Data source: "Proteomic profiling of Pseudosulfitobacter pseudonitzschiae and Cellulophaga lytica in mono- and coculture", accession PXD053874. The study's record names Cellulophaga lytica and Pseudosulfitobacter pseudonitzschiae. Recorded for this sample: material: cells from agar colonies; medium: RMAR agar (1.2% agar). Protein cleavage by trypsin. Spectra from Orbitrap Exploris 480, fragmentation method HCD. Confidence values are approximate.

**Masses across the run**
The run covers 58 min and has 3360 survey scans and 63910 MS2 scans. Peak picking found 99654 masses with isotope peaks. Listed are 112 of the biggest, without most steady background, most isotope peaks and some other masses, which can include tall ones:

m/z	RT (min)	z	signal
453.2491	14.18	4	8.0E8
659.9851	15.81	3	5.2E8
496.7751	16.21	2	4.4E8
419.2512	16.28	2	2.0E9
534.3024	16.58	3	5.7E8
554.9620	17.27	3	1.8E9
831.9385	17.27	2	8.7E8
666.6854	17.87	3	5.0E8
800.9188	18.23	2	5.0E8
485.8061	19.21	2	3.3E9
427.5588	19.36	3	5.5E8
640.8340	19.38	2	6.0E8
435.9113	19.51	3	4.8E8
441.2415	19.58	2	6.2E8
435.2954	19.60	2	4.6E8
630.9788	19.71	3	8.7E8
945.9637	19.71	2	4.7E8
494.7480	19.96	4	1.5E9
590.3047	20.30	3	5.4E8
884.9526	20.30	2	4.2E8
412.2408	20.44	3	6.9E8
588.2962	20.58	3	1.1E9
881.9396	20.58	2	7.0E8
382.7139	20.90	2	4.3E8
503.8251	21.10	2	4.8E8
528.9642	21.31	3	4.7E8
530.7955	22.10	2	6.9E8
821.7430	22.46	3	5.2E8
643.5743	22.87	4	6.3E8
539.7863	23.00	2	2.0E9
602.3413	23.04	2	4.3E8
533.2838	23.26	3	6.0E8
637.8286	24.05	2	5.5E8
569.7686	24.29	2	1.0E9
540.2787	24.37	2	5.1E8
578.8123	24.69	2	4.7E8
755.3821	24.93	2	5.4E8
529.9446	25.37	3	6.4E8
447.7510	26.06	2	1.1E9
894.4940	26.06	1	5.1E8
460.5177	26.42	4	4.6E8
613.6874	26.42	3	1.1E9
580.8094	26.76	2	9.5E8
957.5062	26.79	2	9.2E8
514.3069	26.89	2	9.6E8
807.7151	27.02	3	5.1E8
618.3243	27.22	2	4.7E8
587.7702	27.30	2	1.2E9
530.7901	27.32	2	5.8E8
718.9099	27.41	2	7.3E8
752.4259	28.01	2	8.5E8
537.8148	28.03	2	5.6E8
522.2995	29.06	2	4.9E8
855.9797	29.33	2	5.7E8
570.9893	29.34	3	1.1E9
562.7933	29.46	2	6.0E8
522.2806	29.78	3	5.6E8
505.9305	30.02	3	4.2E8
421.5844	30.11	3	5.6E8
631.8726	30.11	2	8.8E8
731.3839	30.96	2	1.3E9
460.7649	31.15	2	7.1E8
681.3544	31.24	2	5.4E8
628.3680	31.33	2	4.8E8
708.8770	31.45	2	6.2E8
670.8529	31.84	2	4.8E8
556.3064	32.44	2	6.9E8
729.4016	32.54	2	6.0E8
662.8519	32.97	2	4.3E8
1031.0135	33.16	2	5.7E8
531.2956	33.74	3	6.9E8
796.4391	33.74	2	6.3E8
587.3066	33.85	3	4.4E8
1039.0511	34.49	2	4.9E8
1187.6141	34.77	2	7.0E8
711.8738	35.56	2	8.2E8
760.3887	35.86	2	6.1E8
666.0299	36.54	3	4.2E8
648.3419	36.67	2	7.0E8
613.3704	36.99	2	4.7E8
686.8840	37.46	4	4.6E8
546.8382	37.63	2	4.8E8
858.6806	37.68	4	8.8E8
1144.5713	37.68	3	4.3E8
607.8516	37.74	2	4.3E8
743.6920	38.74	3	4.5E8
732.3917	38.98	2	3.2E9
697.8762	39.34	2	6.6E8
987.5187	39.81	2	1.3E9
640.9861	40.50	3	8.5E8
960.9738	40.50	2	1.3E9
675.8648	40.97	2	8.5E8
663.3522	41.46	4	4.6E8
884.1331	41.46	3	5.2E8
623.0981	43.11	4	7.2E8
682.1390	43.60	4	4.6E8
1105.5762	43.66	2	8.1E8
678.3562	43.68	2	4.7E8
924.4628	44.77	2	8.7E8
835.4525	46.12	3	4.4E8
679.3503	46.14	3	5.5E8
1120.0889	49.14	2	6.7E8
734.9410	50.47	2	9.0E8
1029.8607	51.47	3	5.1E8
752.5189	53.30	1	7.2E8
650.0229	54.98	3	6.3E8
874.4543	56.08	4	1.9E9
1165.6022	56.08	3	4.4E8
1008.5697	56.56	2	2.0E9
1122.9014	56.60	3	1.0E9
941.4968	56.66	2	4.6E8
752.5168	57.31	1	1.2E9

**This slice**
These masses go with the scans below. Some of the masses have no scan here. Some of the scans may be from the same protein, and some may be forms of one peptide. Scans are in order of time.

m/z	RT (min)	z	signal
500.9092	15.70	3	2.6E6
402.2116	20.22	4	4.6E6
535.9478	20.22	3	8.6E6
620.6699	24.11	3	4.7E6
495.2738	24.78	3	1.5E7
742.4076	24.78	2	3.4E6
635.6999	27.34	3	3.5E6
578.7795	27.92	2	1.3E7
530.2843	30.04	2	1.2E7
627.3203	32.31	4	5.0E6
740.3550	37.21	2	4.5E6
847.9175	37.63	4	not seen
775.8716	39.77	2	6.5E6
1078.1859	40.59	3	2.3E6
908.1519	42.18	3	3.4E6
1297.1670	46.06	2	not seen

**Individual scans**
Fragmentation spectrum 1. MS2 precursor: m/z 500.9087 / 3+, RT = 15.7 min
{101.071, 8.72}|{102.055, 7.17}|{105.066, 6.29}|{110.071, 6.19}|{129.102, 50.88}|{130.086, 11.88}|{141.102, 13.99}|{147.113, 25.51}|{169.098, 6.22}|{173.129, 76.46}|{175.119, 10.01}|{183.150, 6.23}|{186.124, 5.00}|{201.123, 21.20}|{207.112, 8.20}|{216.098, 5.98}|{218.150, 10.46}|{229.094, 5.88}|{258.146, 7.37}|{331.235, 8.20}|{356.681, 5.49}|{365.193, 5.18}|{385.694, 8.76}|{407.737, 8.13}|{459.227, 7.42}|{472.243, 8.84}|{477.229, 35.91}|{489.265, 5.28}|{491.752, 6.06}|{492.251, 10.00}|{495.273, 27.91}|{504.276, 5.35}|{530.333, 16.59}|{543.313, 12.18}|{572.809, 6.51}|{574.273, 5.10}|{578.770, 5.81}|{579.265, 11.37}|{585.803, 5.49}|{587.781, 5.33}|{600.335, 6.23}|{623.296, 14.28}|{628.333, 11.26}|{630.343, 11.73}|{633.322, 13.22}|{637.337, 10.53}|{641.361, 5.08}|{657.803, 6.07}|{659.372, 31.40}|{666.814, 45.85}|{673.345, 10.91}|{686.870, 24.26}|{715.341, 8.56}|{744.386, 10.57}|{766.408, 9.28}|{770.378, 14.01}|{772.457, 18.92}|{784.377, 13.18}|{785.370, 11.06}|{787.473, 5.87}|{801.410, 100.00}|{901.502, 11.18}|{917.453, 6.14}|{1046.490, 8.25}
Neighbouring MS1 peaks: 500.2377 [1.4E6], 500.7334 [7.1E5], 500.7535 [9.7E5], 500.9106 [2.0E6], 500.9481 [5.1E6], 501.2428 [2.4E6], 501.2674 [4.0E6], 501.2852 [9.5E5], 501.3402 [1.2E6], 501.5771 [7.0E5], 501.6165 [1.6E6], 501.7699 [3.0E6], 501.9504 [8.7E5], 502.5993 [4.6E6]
Ions assigned:
  101.071 Imm-Q
  102.055 Imm-E
  110.071 Imm-H
  141.102 a2
  169.098 b2
  175.119 y1
  385.694 y6++
  459.227 y7++
  477.229 y12+++
  504.276 y4
  578.770 y9-H2O++
  579.265 y9-NH3++
  587.781 y9++
  623.296 y10++
  633.322 y5
  657.803 y11-H2O++
  666.814 y11++
  715.341 y12++
  770.378 y6
  917.453 y7
  1046.490 y8
Plausible peptides:
1. APSAQEFHEETVR, 99%
From: asparagine synthase (glutamine-hydrolyzing) (Celly_2290, F0RGB9)
Apparently also in the isolation window: KVEDKEIEAQLAK, 3+, precursor 500.95. Ions: y1 147.113, y2 218.150, y3 331.235, b4 472.243, y5 530.333, b5 600.335, y6 659.372, y7 772.457, y8 901.502

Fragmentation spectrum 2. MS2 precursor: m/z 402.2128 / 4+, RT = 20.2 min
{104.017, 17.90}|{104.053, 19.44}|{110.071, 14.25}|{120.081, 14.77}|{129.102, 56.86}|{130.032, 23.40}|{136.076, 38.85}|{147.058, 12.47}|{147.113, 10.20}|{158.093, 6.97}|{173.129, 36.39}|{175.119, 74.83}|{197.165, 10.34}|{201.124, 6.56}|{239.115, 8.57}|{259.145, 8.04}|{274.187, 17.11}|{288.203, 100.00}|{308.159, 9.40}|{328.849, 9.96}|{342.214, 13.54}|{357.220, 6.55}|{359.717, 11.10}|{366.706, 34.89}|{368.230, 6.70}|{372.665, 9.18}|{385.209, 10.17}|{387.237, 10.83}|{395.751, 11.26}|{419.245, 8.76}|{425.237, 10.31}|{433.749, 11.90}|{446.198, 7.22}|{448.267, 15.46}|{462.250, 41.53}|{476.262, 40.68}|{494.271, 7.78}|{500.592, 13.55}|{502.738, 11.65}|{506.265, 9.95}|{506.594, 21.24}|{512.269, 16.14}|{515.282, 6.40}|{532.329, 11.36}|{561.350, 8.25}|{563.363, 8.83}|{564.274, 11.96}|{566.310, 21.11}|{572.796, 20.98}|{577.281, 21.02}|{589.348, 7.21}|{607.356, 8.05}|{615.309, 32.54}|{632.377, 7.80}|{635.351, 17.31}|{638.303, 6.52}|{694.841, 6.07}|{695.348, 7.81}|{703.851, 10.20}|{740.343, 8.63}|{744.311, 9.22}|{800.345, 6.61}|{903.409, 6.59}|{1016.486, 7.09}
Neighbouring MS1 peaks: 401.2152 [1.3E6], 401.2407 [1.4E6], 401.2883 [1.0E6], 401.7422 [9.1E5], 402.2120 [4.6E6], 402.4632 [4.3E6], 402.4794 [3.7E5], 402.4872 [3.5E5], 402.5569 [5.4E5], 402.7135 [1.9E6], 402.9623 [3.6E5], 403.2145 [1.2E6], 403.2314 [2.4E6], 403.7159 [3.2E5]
Ions assigned:
  104.053 Imm-M
  110.071 Imm-H
  136.076 Imm-Y
  158.093 y1-NH3
  175.119 y1
  288.203 y2
  359.717 b6-NH3++
  368.230 b6++
  425.237 b7-NH3++
  433.749 b7++
  462.250 y3
  494.271 DKLH internal
  515.282 b8++
  572.796 b9++
  577.281 y4
  740.343 y5
Plausible peptides:
1. KLDKLHMYDC[+71.0371]LR, 90%
From: asparagine synthase (glutamine-hydrolyzing) (Celly_2290, F0RGB9)

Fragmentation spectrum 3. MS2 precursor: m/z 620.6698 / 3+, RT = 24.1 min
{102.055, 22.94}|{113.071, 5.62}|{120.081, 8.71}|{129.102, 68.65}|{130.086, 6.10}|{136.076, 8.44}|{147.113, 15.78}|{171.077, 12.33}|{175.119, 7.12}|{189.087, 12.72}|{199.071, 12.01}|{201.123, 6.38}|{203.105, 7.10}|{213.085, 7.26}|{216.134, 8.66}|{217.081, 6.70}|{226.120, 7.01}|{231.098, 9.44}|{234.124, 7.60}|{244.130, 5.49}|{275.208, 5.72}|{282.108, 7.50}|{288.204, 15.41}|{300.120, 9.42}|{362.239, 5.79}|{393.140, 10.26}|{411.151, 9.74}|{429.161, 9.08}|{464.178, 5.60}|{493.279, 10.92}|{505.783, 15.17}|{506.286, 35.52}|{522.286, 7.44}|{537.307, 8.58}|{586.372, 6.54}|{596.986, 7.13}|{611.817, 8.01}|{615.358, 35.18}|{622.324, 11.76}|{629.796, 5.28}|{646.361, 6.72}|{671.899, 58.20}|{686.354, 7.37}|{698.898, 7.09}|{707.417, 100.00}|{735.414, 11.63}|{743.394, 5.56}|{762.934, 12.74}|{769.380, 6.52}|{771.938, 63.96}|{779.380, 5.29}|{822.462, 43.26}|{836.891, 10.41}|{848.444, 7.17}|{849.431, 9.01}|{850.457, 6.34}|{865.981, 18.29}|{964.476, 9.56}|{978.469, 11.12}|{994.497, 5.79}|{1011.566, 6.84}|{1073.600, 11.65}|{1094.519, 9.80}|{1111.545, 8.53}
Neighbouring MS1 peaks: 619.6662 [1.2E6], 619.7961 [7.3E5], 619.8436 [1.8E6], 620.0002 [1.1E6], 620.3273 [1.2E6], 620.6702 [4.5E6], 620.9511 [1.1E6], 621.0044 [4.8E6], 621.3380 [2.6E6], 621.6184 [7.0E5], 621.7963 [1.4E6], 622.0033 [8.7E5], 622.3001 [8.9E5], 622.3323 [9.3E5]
Ions assigned:
  102.055 a1
  129.102 y1-H2O
  130.086 y1-NH3
  147.113 y1
  189.087 a2
  199.071 b2-H2O
  203.105 TE-CO internal
  213.085 TE-H2O internal
  216.134 SK internal
  217.081 b2
  226.120 PQ internal
  231.098 TE internal
  275.208 y2
  300.120 b3-H2O
  362.239 y3
  429.161 b4-H2O
  493.279 y4
  537.307 y9++
  615.358 y10++
  622.324 y5
  671.899 y11++
  698.898 y12-NH3++
  707.417 y12++
  735.414 y6
  762.934 y13-H2O++
  769.380 b7-H2O
  771.938 y13++
  822.462 y14++
  848.444 b15-H2O++
  865.981 y15++
  994.497 b9-H2O
  1073.600 y9
Plausible peptides:
1. ESTEALRPQLLEMSKK, 99%
From: asparagine synthase (glutamine-hydrolyzing) (Celly_2290, F0RGB9)

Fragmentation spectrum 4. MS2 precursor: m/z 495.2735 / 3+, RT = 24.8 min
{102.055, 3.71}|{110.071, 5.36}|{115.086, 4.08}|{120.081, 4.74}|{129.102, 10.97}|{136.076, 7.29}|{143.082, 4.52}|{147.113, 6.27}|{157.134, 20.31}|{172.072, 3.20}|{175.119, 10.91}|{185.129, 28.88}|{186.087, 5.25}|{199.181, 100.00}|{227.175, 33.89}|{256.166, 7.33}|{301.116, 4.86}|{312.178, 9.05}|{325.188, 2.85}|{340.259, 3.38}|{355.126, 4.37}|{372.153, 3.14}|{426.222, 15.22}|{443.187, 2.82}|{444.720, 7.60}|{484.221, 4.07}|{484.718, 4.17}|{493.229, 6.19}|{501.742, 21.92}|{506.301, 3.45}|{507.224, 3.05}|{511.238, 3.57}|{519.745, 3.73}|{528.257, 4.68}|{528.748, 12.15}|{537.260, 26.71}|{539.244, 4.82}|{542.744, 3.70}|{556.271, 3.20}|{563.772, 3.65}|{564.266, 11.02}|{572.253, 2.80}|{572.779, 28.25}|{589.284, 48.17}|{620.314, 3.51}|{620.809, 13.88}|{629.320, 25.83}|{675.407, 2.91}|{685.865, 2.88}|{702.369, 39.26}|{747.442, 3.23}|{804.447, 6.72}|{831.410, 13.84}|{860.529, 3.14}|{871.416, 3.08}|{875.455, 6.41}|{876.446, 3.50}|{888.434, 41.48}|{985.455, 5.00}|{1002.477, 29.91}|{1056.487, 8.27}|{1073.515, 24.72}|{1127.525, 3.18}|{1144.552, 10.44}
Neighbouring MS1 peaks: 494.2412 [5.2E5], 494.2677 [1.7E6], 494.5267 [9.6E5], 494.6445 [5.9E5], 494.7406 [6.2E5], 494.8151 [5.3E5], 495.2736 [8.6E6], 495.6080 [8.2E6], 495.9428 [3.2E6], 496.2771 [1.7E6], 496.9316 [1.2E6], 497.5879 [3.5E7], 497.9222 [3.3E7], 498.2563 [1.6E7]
Ions assigned:
  102.055 Imm-E
  110.071 Imm-H
  115.086 AA-CO internal
  136.076 Imm-Y
  143.082 AA internal
  157.134 LA-CO internal
  172.072 NG internal
  175.119 y1
  185.129 LA internal
  186.087 AN internal
  199.181 a2
  227.175 b2
  256.166 LAA internal
  301.116 NGE internal
  312.178 y2
  340.259 b3
  372.153 ANGE internal
  426.222 y3
  444.720 y7++
  493.229 y8-NH3++
  501.742 y8++
  528.257 y9-H2O++
  528.748 y9-NH3++
  537.260 y9++
  563.772 y10-H2O++
  564.266 y10-NH3++
  572.253 y4-NH3
  572.779 y10++
  589.284 y4
  620.314 y11-H2O++
  620.809 y11-NH3++
  629.320 y11++
  685.865 y12++
  702.369 y5
  831.410 y6
  888.434 y7
  985.455 y8-NH3
  1002.477 y8
  1056.487 y9-NH3
  1073.515 y9
  1127.525 y10-NH3
  1144.552 y10
Plausible peptides:
1. LILAANGEIYNHR, 99%
From: asparagine synthase (glutamine-hydrolyzing) (Celly_2290, F0RGB9)

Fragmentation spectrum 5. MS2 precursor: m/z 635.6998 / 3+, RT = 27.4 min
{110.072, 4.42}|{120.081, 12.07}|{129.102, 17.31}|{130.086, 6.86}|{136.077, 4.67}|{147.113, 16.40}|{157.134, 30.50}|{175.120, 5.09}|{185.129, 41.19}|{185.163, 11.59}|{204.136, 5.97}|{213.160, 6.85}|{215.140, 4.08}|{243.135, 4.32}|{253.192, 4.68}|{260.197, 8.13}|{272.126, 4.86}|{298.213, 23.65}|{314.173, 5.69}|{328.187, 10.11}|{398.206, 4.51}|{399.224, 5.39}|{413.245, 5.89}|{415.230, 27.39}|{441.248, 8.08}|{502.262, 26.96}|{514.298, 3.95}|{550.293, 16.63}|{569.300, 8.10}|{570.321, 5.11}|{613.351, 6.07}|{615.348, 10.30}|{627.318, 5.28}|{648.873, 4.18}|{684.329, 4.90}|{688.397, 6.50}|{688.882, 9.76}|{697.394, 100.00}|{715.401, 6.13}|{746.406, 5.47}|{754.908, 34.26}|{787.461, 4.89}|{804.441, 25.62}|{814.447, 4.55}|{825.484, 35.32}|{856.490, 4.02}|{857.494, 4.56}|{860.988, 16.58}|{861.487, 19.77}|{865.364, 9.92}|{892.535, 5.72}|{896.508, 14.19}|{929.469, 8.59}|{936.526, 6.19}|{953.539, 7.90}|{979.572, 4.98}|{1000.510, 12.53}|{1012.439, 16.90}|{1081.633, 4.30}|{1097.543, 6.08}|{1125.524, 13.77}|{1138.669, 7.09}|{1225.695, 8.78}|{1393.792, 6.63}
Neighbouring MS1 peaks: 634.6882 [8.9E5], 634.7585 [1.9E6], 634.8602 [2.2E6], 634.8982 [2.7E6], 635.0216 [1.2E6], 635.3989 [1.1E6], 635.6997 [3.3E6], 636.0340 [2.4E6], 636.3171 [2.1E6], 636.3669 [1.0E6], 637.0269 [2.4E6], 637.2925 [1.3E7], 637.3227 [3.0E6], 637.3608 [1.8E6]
Ions assigned:
  129.102 y1-H2O
  130.086 y1-NH3
  147.113 y1
  157.134 a2
  185.129 b2
  185.163 IV-CO internal
  204.136 y2
  213.160 IV internal
  298.213 b3
  328.187 IVD internal
  398.206 y4-NH3
  399.224 AIVD internal
  413.245 y8++
  415.230 y4
  441.248 PASGK internal
  502.262 y5
  613.351 y12++
  615.348 y6
  648.873 y13++
  688.397 y14-H2O++
  688.882 y14-NH3++
  697.394 y14++
  746.406 y15-NH3++
  754.908 y15++
  804.441 y16++
  825.484 y8
  860.988 y17++
  861.487 y17++ isotope
  896.508 y18++
  936.526 y9-NH3
  953.539 y9
  1081.633 y10
  1138.669 y11
  1225.695 y12
  1393.792 y14
Plausible peptides:
1. LAIVDPASGKQPLLSPNGK, 99%
From: asparagine synthase (glutamine-hydrolyzing) (Celly_2290, F0RGB9)

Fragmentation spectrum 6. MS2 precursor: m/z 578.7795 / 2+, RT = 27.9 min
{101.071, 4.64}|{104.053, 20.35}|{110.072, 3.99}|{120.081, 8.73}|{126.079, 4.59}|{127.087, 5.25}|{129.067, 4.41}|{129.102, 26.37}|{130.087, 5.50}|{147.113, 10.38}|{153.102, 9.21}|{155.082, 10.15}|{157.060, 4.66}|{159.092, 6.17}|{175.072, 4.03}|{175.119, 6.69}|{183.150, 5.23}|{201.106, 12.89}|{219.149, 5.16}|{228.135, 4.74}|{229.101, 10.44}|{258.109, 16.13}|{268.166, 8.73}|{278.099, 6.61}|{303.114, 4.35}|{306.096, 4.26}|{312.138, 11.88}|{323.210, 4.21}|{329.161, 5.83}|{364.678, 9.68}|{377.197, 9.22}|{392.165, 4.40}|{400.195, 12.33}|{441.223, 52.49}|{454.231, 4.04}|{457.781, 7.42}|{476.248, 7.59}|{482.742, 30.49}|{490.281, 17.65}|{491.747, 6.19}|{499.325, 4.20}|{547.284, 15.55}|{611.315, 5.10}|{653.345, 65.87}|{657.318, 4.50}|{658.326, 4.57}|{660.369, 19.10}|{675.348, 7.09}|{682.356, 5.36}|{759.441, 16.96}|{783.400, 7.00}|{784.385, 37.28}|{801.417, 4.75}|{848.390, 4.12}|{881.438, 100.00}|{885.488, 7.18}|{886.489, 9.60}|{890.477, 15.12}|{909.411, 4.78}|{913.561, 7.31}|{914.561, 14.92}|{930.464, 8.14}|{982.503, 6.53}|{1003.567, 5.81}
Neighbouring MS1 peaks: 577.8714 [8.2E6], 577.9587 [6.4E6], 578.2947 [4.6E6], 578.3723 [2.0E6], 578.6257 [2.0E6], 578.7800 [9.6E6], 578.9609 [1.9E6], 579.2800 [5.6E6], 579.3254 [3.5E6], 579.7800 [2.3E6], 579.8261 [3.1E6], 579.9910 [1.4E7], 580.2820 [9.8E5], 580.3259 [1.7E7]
Ions assigned:
  104.053 Imm-M
  157.060 b2-H2O
  175.072 b2
  175.119 y1
  201.106 PM-CO internal
  229.101 PM internal
  258.109 b3-H2O
  377.197 y3
  392.165 PMY internal
  441.223 y7++
  482.742 y8-H2O++
  490.281 y4
  491.747 y8++
  653.345 y5
  784.385 y6
  881.438 y7
Plausible peptides:
1. SSTPMYLMAR, 99%
From: asparagine synthase (glutamine-hydrolyzing) (Celly_2290, F0RGB9)
Apparently also in the isolation window: INFTASTTFR, 2+, precursor 579.30. Ions: b2 228.135, b4 476.248, b5 547.284, y5 611.315, y6 682.356, y7 783.400, y8 930.464

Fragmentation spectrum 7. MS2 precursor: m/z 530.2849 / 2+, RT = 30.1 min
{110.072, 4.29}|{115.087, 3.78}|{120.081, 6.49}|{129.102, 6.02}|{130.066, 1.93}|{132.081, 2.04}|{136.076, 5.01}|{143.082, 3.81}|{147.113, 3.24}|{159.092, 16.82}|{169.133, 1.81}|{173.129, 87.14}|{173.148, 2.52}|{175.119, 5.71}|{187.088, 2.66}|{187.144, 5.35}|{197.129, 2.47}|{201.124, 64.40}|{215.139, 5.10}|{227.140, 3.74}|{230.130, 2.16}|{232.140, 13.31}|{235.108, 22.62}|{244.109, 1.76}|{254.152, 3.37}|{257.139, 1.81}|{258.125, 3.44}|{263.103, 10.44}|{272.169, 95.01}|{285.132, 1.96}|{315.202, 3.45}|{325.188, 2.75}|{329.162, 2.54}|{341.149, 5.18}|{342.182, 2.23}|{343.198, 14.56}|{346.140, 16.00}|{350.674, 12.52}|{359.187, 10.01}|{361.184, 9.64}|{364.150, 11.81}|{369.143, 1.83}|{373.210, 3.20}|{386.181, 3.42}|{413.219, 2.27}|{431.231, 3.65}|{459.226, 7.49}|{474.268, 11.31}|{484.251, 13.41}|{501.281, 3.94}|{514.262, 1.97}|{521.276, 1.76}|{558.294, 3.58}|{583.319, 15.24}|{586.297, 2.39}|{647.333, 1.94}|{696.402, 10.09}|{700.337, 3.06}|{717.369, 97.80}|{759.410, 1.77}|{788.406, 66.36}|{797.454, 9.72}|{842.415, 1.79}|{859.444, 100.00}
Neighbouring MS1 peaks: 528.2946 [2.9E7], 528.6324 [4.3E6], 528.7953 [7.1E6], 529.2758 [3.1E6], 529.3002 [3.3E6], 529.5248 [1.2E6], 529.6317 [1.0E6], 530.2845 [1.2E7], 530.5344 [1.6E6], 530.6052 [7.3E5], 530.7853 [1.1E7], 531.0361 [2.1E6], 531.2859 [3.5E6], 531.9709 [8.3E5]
Ions assigned:
  115.087 AA-CO internal
  143.082 AA internal
  159.092 Imm-W
  173.129 a2
  175.119 y1
  201.124 b2
  230.130 AW-CO internal
  232.140 y2
  244.109 WG internal
  254.152 b3-H2O
  258.125 AW internal
  315.202 a4
  325.188 b4-H2O
  329.162 AAW internal
  343.198 b4
  350.674 y6-NH3++
  359.187 y6++
  361.184 y3
  386.181 AAWG internal
  474.268 y4
  514.262 y5-NH3
  521.276 prec-H2O++
  586.297 b6
  700.337 y6-NH3
  717.369 y6
  788.406 y7
  842.415 y8-NH3
  859.444 y8
Plausible peptides:
1. SLAAWGIEGR, 99%
From: asparagine synthase (glutamine-hydrolyzing) (Celly_2290, F0RGB9)

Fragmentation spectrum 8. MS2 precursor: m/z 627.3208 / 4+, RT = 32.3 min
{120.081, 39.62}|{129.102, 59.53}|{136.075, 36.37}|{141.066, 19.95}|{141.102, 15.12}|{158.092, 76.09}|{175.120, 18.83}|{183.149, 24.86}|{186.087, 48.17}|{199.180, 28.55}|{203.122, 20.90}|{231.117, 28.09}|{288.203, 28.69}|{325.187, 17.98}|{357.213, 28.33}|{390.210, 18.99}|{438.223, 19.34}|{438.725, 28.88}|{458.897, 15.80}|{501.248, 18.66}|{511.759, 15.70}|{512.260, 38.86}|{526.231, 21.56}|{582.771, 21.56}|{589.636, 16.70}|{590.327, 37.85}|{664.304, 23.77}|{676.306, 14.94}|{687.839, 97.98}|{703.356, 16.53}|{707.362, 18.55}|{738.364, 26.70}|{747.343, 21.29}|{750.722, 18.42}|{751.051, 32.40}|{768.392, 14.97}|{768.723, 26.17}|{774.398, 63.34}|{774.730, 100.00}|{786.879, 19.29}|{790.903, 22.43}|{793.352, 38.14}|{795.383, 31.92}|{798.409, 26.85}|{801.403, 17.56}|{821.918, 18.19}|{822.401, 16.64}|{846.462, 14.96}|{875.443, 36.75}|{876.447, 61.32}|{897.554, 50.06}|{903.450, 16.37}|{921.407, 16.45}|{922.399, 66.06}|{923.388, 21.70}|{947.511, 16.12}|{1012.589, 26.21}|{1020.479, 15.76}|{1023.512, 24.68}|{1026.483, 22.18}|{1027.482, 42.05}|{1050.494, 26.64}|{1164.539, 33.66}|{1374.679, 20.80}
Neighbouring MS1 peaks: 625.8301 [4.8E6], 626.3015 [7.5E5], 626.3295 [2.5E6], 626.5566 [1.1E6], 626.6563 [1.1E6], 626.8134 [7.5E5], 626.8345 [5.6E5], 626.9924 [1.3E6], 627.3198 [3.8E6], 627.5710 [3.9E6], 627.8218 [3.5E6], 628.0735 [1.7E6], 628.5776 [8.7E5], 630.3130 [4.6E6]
Ions assigned:
  120.081 Imm-F
  136.075 Imm-Y
  158.092 a2
  175.120 y1
  186.087 b2
  325.187 PIN internal
  458.897 y10+++
  501.248 y3
  582.771 y8++
  664.304 y4
  687.839 y10++
  707.362 b6
  738.364 y11++
  750.722 y17+++
  751.051 y17+++ isotope
  774.398 y18+++
  774.730 y18+++ isotope
  786.879 y12-NH3++
  793.352 y5
  795.383 y12++
  922.399 y6
  1050.494 y7
  1164.539 y8
  1374.679 y10
Plausible peptides:
1. NAAFRFPINTPLNKEEYYYR, 99%
From: asparagine synthase (glutamine-hydrolyzing) (Celly_2290, F0RGB9)

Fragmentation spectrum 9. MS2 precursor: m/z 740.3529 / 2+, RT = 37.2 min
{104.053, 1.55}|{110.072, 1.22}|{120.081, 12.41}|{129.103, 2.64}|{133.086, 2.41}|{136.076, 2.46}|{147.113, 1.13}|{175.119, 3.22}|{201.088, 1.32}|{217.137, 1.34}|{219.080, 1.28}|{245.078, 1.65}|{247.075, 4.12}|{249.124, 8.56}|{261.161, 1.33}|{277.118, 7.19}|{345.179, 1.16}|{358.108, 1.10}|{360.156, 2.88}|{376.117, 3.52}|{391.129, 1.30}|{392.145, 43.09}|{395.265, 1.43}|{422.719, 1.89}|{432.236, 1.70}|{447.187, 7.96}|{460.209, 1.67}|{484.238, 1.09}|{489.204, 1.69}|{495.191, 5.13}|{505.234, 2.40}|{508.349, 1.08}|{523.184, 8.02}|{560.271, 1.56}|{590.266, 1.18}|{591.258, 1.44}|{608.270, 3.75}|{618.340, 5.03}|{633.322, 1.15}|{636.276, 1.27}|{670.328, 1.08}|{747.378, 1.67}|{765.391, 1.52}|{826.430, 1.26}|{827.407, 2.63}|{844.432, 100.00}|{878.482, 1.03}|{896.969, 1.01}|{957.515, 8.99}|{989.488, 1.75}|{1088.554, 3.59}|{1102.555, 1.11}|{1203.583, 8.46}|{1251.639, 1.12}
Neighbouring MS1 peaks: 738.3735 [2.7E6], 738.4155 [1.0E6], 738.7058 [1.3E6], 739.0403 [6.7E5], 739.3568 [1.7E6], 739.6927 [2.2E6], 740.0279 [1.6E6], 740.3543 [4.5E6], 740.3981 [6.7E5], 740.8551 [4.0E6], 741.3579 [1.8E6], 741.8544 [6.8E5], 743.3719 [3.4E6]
Ions assigned:
  104.053 Imm-M
  120.081 Imm-F
  175.119 y1
  219.080 DM-CO internal
  245.078 ED internal
  247.075 DM internal
  249.124 a2
  277.118 b2
  358.108 EDM-H2O internal
  360.156 DMI internal
  376.117 EDM internal
  392.145 b3
  422.719 y7++
  432.236 y3
  484.238 PESVA internal
  489.204 EDMI internal
  495.191 a4
  523.184 b4
  618.340 y5
  636.276 b5
  747.378 y6
  827.407 y7-NH3
  844.432 y7
  957.515 y8
  1088.554 y9
  1203.583 y10
Plausible peptides:
1. FEDMIPESVAWR, 99%
From: asparagine synthase (glutamine-hydrolyzing) (Celly_2290, F0RGB9)

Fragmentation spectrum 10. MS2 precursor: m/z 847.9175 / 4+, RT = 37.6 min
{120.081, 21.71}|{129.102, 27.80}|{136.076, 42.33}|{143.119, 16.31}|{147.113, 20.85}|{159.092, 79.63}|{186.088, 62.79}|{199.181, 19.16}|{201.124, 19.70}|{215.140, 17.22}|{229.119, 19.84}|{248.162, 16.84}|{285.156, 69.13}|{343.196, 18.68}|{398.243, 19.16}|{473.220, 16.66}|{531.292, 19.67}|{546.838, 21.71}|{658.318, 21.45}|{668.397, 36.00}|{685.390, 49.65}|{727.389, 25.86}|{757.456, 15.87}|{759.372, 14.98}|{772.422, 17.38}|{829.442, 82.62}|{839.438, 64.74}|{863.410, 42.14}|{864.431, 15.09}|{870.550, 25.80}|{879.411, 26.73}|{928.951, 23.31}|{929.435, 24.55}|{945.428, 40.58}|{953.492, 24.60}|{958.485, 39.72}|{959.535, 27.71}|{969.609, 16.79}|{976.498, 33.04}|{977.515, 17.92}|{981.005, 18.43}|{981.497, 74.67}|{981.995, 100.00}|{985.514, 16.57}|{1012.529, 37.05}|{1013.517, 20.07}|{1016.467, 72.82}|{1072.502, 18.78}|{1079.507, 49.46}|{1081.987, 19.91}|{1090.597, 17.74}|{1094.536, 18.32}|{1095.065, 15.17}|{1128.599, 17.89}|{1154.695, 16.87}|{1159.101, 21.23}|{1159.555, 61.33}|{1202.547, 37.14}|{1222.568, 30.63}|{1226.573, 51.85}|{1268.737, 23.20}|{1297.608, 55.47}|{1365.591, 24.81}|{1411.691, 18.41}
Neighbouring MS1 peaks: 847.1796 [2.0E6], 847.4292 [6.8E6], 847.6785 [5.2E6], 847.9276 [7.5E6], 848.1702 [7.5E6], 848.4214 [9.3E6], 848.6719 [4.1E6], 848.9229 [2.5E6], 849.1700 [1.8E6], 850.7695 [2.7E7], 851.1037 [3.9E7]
Ions assigned:
  120.081 Imm-F
  129.102 y1-H2O
  136.076 Imm-Y
  147.113 y1
  159.092 Imm-W
  201.124 y2-NH3
  343.196 y7++
  473.220 b9++
  658.318 b6
  685.390 y7
  759.372 b7
  772.422 y8
  829.442 y9
  945.428 b9
  958.485 y10
  1012.529 y20++
  1016.467 b10
  1072.502 b19-H2O++
  1128.599 y12
  1159.555 b21++
  1202.547 b11
Plausible peptides:
1. RIESGDTADAWYPQLHSFSVGLEGSPDLAAAK, 90%
From: asparagine synthase (glutamine-hydrolyzing) (Celly_2290, F0RGB9)

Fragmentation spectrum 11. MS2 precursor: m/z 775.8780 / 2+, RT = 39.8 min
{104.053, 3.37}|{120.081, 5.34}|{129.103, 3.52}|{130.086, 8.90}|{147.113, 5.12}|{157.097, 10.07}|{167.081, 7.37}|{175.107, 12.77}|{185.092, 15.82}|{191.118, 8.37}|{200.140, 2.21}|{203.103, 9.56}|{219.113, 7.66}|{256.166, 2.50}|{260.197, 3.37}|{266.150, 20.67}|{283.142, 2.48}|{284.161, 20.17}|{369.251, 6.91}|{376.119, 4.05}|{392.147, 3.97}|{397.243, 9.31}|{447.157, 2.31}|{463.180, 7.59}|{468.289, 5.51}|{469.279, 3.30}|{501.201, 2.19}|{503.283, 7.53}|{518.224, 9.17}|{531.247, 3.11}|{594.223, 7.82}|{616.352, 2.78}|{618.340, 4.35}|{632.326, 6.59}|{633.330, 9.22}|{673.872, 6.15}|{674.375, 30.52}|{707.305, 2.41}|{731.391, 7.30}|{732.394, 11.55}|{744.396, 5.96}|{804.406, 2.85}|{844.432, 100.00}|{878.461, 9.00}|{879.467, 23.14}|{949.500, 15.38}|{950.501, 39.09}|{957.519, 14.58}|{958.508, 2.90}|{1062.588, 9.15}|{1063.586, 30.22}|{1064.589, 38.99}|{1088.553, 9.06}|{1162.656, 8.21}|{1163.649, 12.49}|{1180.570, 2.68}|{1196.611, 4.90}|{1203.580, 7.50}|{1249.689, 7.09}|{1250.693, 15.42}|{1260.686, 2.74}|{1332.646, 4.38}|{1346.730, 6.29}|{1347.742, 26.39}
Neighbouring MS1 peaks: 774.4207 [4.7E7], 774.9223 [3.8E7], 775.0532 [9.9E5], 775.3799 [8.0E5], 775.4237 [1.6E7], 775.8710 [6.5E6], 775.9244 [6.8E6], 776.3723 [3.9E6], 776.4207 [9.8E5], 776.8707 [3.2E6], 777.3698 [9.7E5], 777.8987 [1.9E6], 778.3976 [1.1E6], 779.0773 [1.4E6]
Relative to scan 9, this peptide measures about 71.05 Da heavier. Shared peaks include that scan's y5, y7, y8, y9 and y10. Moved by the same mass: scan 9's b4 to 594.223 (b5 here).
Ions assigned:
  104.053 Imm-M
  120.081 Imm-F
  191.118 a2
  219.113 b2
  376.119 EDM internal
  392.147 FED internal
  463.180 b4
  594.223 b5
  618.340 y5
  707.305 b6
  844.432 y7
  957.519 y8
  1088.553 y9
  1203.580 y10
Plausible peptides:
1. AFEDMIPESVAWR, 90%
From: asparagine synthase (glutamine-hydrolyzing) (Celly_2290, F0RGB9)
Apparently also in the isolation window: TTPSVIAFVEGGEIK, 2+, precursor 774.42. Ions: y1 147.113, b2 203.103, y2 260.197, y5 503.283, y6 632.326, y7 731.391, y8 878.461, y9 949.500, y10 1062.588

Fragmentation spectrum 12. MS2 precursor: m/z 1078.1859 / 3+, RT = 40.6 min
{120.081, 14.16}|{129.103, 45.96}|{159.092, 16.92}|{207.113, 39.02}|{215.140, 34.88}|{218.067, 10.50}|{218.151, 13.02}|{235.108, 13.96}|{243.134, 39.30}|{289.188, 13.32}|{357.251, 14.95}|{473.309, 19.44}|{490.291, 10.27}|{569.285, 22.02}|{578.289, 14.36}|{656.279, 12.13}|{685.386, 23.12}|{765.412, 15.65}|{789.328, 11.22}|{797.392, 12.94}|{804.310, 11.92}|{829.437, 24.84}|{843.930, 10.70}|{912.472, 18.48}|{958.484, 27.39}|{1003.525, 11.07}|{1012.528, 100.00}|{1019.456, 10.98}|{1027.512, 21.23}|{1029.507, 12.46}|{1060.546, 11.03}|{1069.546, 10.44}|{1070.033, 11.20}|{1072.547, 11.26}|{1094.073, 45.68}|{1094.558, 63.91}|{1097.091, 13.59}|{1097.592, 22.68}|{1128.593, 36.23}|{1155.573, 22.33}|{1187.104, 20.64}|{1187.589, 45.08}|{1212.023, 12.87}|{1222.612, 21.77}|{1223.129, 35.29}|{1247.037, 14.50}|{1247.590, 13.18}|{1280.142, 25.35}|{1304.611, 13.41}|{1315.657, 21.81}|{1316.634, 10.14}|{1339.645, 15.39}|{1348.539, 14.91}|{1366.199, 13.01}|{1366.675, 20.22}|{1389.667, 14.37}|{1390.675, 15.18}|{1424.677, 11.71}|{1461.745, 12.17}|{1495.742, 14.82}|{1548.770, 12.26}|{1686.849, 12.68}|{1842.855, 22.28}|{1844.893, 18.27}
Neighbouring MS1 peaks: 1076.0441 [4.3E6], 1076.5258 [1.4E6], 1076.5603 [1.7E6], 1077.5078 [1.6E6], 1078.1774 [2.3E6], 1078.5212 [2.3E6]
Against scan 10, the neutral mass is about 156.11 Da lighter. The peaks in common include that scan's y7, y9, y10, y12 and y20++. Shifted by that mass: that scan's b9 to 789.328 (b8 here).
Ions assigned:
  120.081 Imm-F
  129.103 y1-H2O
  159.092 Imm-W
  207.113 SF-CO internal
  215.140 a2
  218.151 y2
  235.108 SF internal
  243.134 b2
  289.188 y3
  473.309 y5
  656.279 b7-H2O
  685.386 y7
  789.328 b8
  829.437 y9
  958.484 y10
  1003.525 y20-H2O++
  1012.528 y20++
  1094.073 y21++
  1128.593 y12
  1187.104 y22++
  1222.612 y23++
  1280.142 y24++
  1315.657 y25++
  1461.745 y15
  1548.770 y16
Plausible peptides:
1. IESGDTADAWYPQLHSFSVGLEGSPDLAAAK, 99%
From: asparagine synthase (glutamine-hydrolyzing) (Celly_2290, F0RGB9)

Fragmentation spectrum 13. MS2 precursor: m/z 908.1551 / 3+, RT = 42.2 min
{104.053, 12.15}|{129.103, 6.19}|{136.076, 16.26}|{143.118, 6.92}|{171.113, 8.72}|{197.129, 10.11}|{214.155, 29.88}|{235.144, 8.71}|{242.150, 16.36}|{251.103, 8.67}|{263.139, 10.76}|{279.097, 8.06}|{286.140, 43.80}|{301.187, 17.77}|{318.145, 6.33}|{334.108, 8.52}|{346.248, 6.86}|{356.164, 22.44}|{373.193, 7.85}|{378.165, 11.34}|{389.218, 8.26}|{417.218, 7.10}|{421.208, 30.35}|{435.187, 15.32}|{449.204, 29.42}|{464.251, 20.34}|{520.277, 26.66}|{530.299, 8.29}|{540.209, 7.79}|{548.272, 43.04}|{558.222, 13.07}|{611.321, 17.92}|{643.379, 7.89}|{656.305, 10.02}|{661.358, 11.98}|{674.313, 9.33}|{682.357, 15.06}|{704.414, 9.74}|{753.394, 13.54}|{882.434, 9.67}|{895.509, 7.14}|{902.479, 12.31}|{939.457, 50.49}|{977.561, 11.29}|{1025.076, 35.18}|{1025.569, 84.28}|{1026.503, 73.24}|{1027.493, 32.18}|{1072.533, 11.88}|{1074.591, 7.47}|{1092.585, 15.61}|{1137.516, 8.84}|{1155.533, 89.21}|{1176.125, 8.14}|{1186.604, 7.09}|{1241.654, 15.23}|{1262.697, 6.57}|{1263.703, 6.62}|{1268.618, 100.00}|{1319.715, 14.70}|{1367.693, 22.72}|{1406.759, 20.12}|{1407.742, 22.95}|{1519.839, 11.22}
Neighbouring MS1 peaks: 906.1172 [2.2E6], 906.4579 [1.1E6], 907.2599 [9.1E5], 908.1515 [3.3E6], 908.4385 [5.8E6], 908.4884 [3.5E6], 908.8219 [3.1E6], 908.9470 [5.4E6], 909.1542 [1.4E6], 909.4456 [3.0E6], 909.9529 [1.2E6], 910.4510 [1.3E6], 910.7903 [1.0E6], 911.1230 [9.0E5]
Ions assigned:
  104.053 Imm-M
  129.103 y1-H2O
  136.076 Imm-Y
  214.155 a2
  242.150 b2
  318.145 PYG internal
  334.108 MSD internal
  346.248 y3
  356.164 b3-NH3
  373.193 b3
  530.299 PYGVL internal
  558.222 b5-NH3
  643.379 PYGVLL internal
  656.305 b6-H2O
  674.313 b6
  902.479 prec-NH3+++
  977.561 y10
  1025.076 y21++
  1025.569 y21++ isotope
  1072.533 b10-H2O
  1074.591 y22++
  1092.585 y11
  1186.604 b11-NH3
  1262.697 y13
  1263.703 y13 isotope
  1319.715 y14
  1406.759 y15
  1519.839 y16
Plausible peptides:
1. QLMSDVPYGVLLSGGLDSSVTSAVAKK, 90%
From: asparagine synthase (glutamine-hydrolyzing) (Celly_2290, F0RGB9)
Apparently also in the isolation window: GLDYVIESGEAAFYGPK, 2+, precursor 908.44. Ions: b2 171.113, b3 286.140, y3 301.187, b4 449.204, y4 464.251, b5 548.272, y5 611.321, b6 661.358, y6 682.357, y7 753.394, y8 882.434, y9 939.457, y11 1155.533, y12 1268.618, y13 1367.693

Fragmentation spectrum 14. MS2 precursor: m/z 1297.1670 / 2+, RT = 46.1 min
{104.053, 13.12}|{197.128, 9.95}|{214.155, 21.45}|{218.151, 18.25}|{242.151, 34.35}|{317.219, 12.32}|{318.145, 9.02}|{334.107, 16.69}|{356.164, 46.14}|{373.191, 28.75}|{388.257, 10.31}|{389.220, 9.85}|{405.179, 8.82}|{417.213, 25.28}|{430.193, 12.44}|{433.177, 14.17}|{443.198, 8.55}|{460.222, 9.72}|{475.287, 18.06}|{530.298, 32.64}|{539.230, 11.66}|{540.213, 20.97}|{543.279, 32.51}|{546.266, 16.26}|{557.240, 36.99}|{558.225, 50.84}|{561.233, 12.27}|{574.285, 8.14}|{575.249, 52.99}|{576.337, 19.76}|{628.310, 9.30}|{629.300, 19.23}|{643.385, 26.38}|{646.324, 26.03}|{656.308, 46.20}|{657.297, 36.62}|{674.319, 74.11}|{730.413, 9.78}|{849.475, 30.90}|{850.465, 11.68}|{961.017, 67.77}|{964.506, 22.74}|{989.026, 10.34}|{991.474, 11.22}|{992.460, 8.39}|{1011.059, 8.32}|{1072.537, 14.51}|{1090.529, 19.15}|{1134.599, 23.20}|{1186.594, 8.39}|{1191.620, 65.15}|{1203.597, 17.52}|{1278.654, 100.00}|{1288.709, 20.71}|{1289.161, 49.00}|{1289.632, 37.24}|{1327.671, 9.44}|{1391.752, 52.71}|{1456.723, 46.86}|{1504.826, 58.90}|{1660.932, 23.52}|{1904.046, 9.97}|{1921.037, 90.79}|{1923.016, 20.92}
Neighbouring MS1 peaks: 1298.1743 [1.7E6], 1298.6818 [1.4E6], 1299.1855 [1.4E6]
Ions assigned:
  104.053 Imm-M
  197.128 a2
  218.151 y2
  242.151 AVA internal
  317.219 y3
  334.107 MSD internal
  356.164 b3
  388.257 y4
  433.177 MSDV internal
  443.198 b4
  475.287 y5
  540.213 b5-H2O
  558.225 b5
  576.337 y6
  629.300 a6
  657.297 b6
  849.475 y9
  964.506 y10
  1134.599 y12
  1191.620 y13
  1278.654 y14
  1391.752 y15
  1504.826 y16
  1660.932 y18
Plausible peptides:
1. [-17.0265]-QLMSDVP[+15.9949]YGVLLSGGLDSSVTSAVAK, 98%
From: asparagine synthase (glutamine-hydrolyzing) (Celly_2290, F0RGB9)

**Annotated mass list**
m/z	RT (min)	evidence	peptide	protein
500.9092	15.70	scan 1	APSAQEFHEETVR	asparagine synthase (glutamine-hydrolyzing) (F0RGB9)
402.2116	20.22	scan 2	KLDKLHMYDC[+71.0371]LR	asparagine synthase (glutamine-hydrolyzing) (F0RGB9)
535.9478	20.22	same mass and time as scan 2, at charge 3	KLDKLHMYDC[+71.0371]LR	asparagine synthase (glutamine-hydrolyzing) (F0RGB9)
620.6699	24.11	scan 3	ESTEALRPQLLEMSKK	asparagine synthase (glutamine-hydrolyzing) (F0RGB9)
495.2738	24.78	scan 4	LILAANGEIYNHR	asparagine synthase (glutamine-hydrolyzing) (F0RGB9)
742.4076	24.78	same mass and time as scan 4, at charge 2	LILAANGEIYNHR	asparagine synthase (glutamine-hydrolyzing) (F0RGB9)
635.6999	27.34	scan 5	LAIVDPASGKQPLLSPNGK	asparagine synthase (glutamine-hydrolyzing) (F0RGB9)
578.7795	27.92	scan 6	SSTPMYLMAR	asparagine synthase (glutamine-hydrolyzing) (F0RGB9)
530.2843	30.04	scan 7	SLAAWGIEGR	asparagine synthase (glutamine-hydrolyzing) (F0RGB9)
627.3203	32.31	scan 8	NAAFRFPINTPLNKEEYYYR	asparagine synthase (glutamine-hydrolyzing) (F0RGB9)
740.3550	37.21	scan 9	FEDMIPESVAWR	asparagine synthase (glutamine-hydrolyzing) (F0RGB9)
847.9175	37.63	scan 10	RIESGDTADAWYPQLHSFSVGLEGSPDLAAAK	asparagine synthase (glutamine-hydrolyzing) (F0RGB9)
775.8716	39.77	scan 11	AFEDMIPESVAWR	asparagine synthase (glutamine-hydrolyzing) (F0RGB9)
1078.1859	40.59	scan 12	IESGDTADAWYPQLHSFSVGLEGSPDLAAAK	asparagine synthase (glutamine-hydrolyzing) (F0RGB9)
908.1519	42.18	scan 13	QLMSDVPYGVLLSGGLDSSVTSAVAKK	asparagine synthase (glutamine-hydrolyzing) (F0RGB9)
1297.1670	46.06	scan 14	[-17.0265]-QLMSDVP[+15.9949]YGVLLSGGLDSSVTSAVAK	asparagine synthase (glutamine-hydrolyzing) (F0RGB9)

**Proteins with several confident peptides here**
- Scans 1, 2, 3, 4, 5, 6, 7, 8, 9, 10, 11, 12, 13 and 14: 14 peptides of asparagine synthase (glutamine-hydrolyzing) (Celly_2290, F0RGB9). These scans cover residues 12-27, 51-82, 223-249, 254-285, 326-335, 364-388, 392-401, 436-448 and 480-499 of its 554 residues.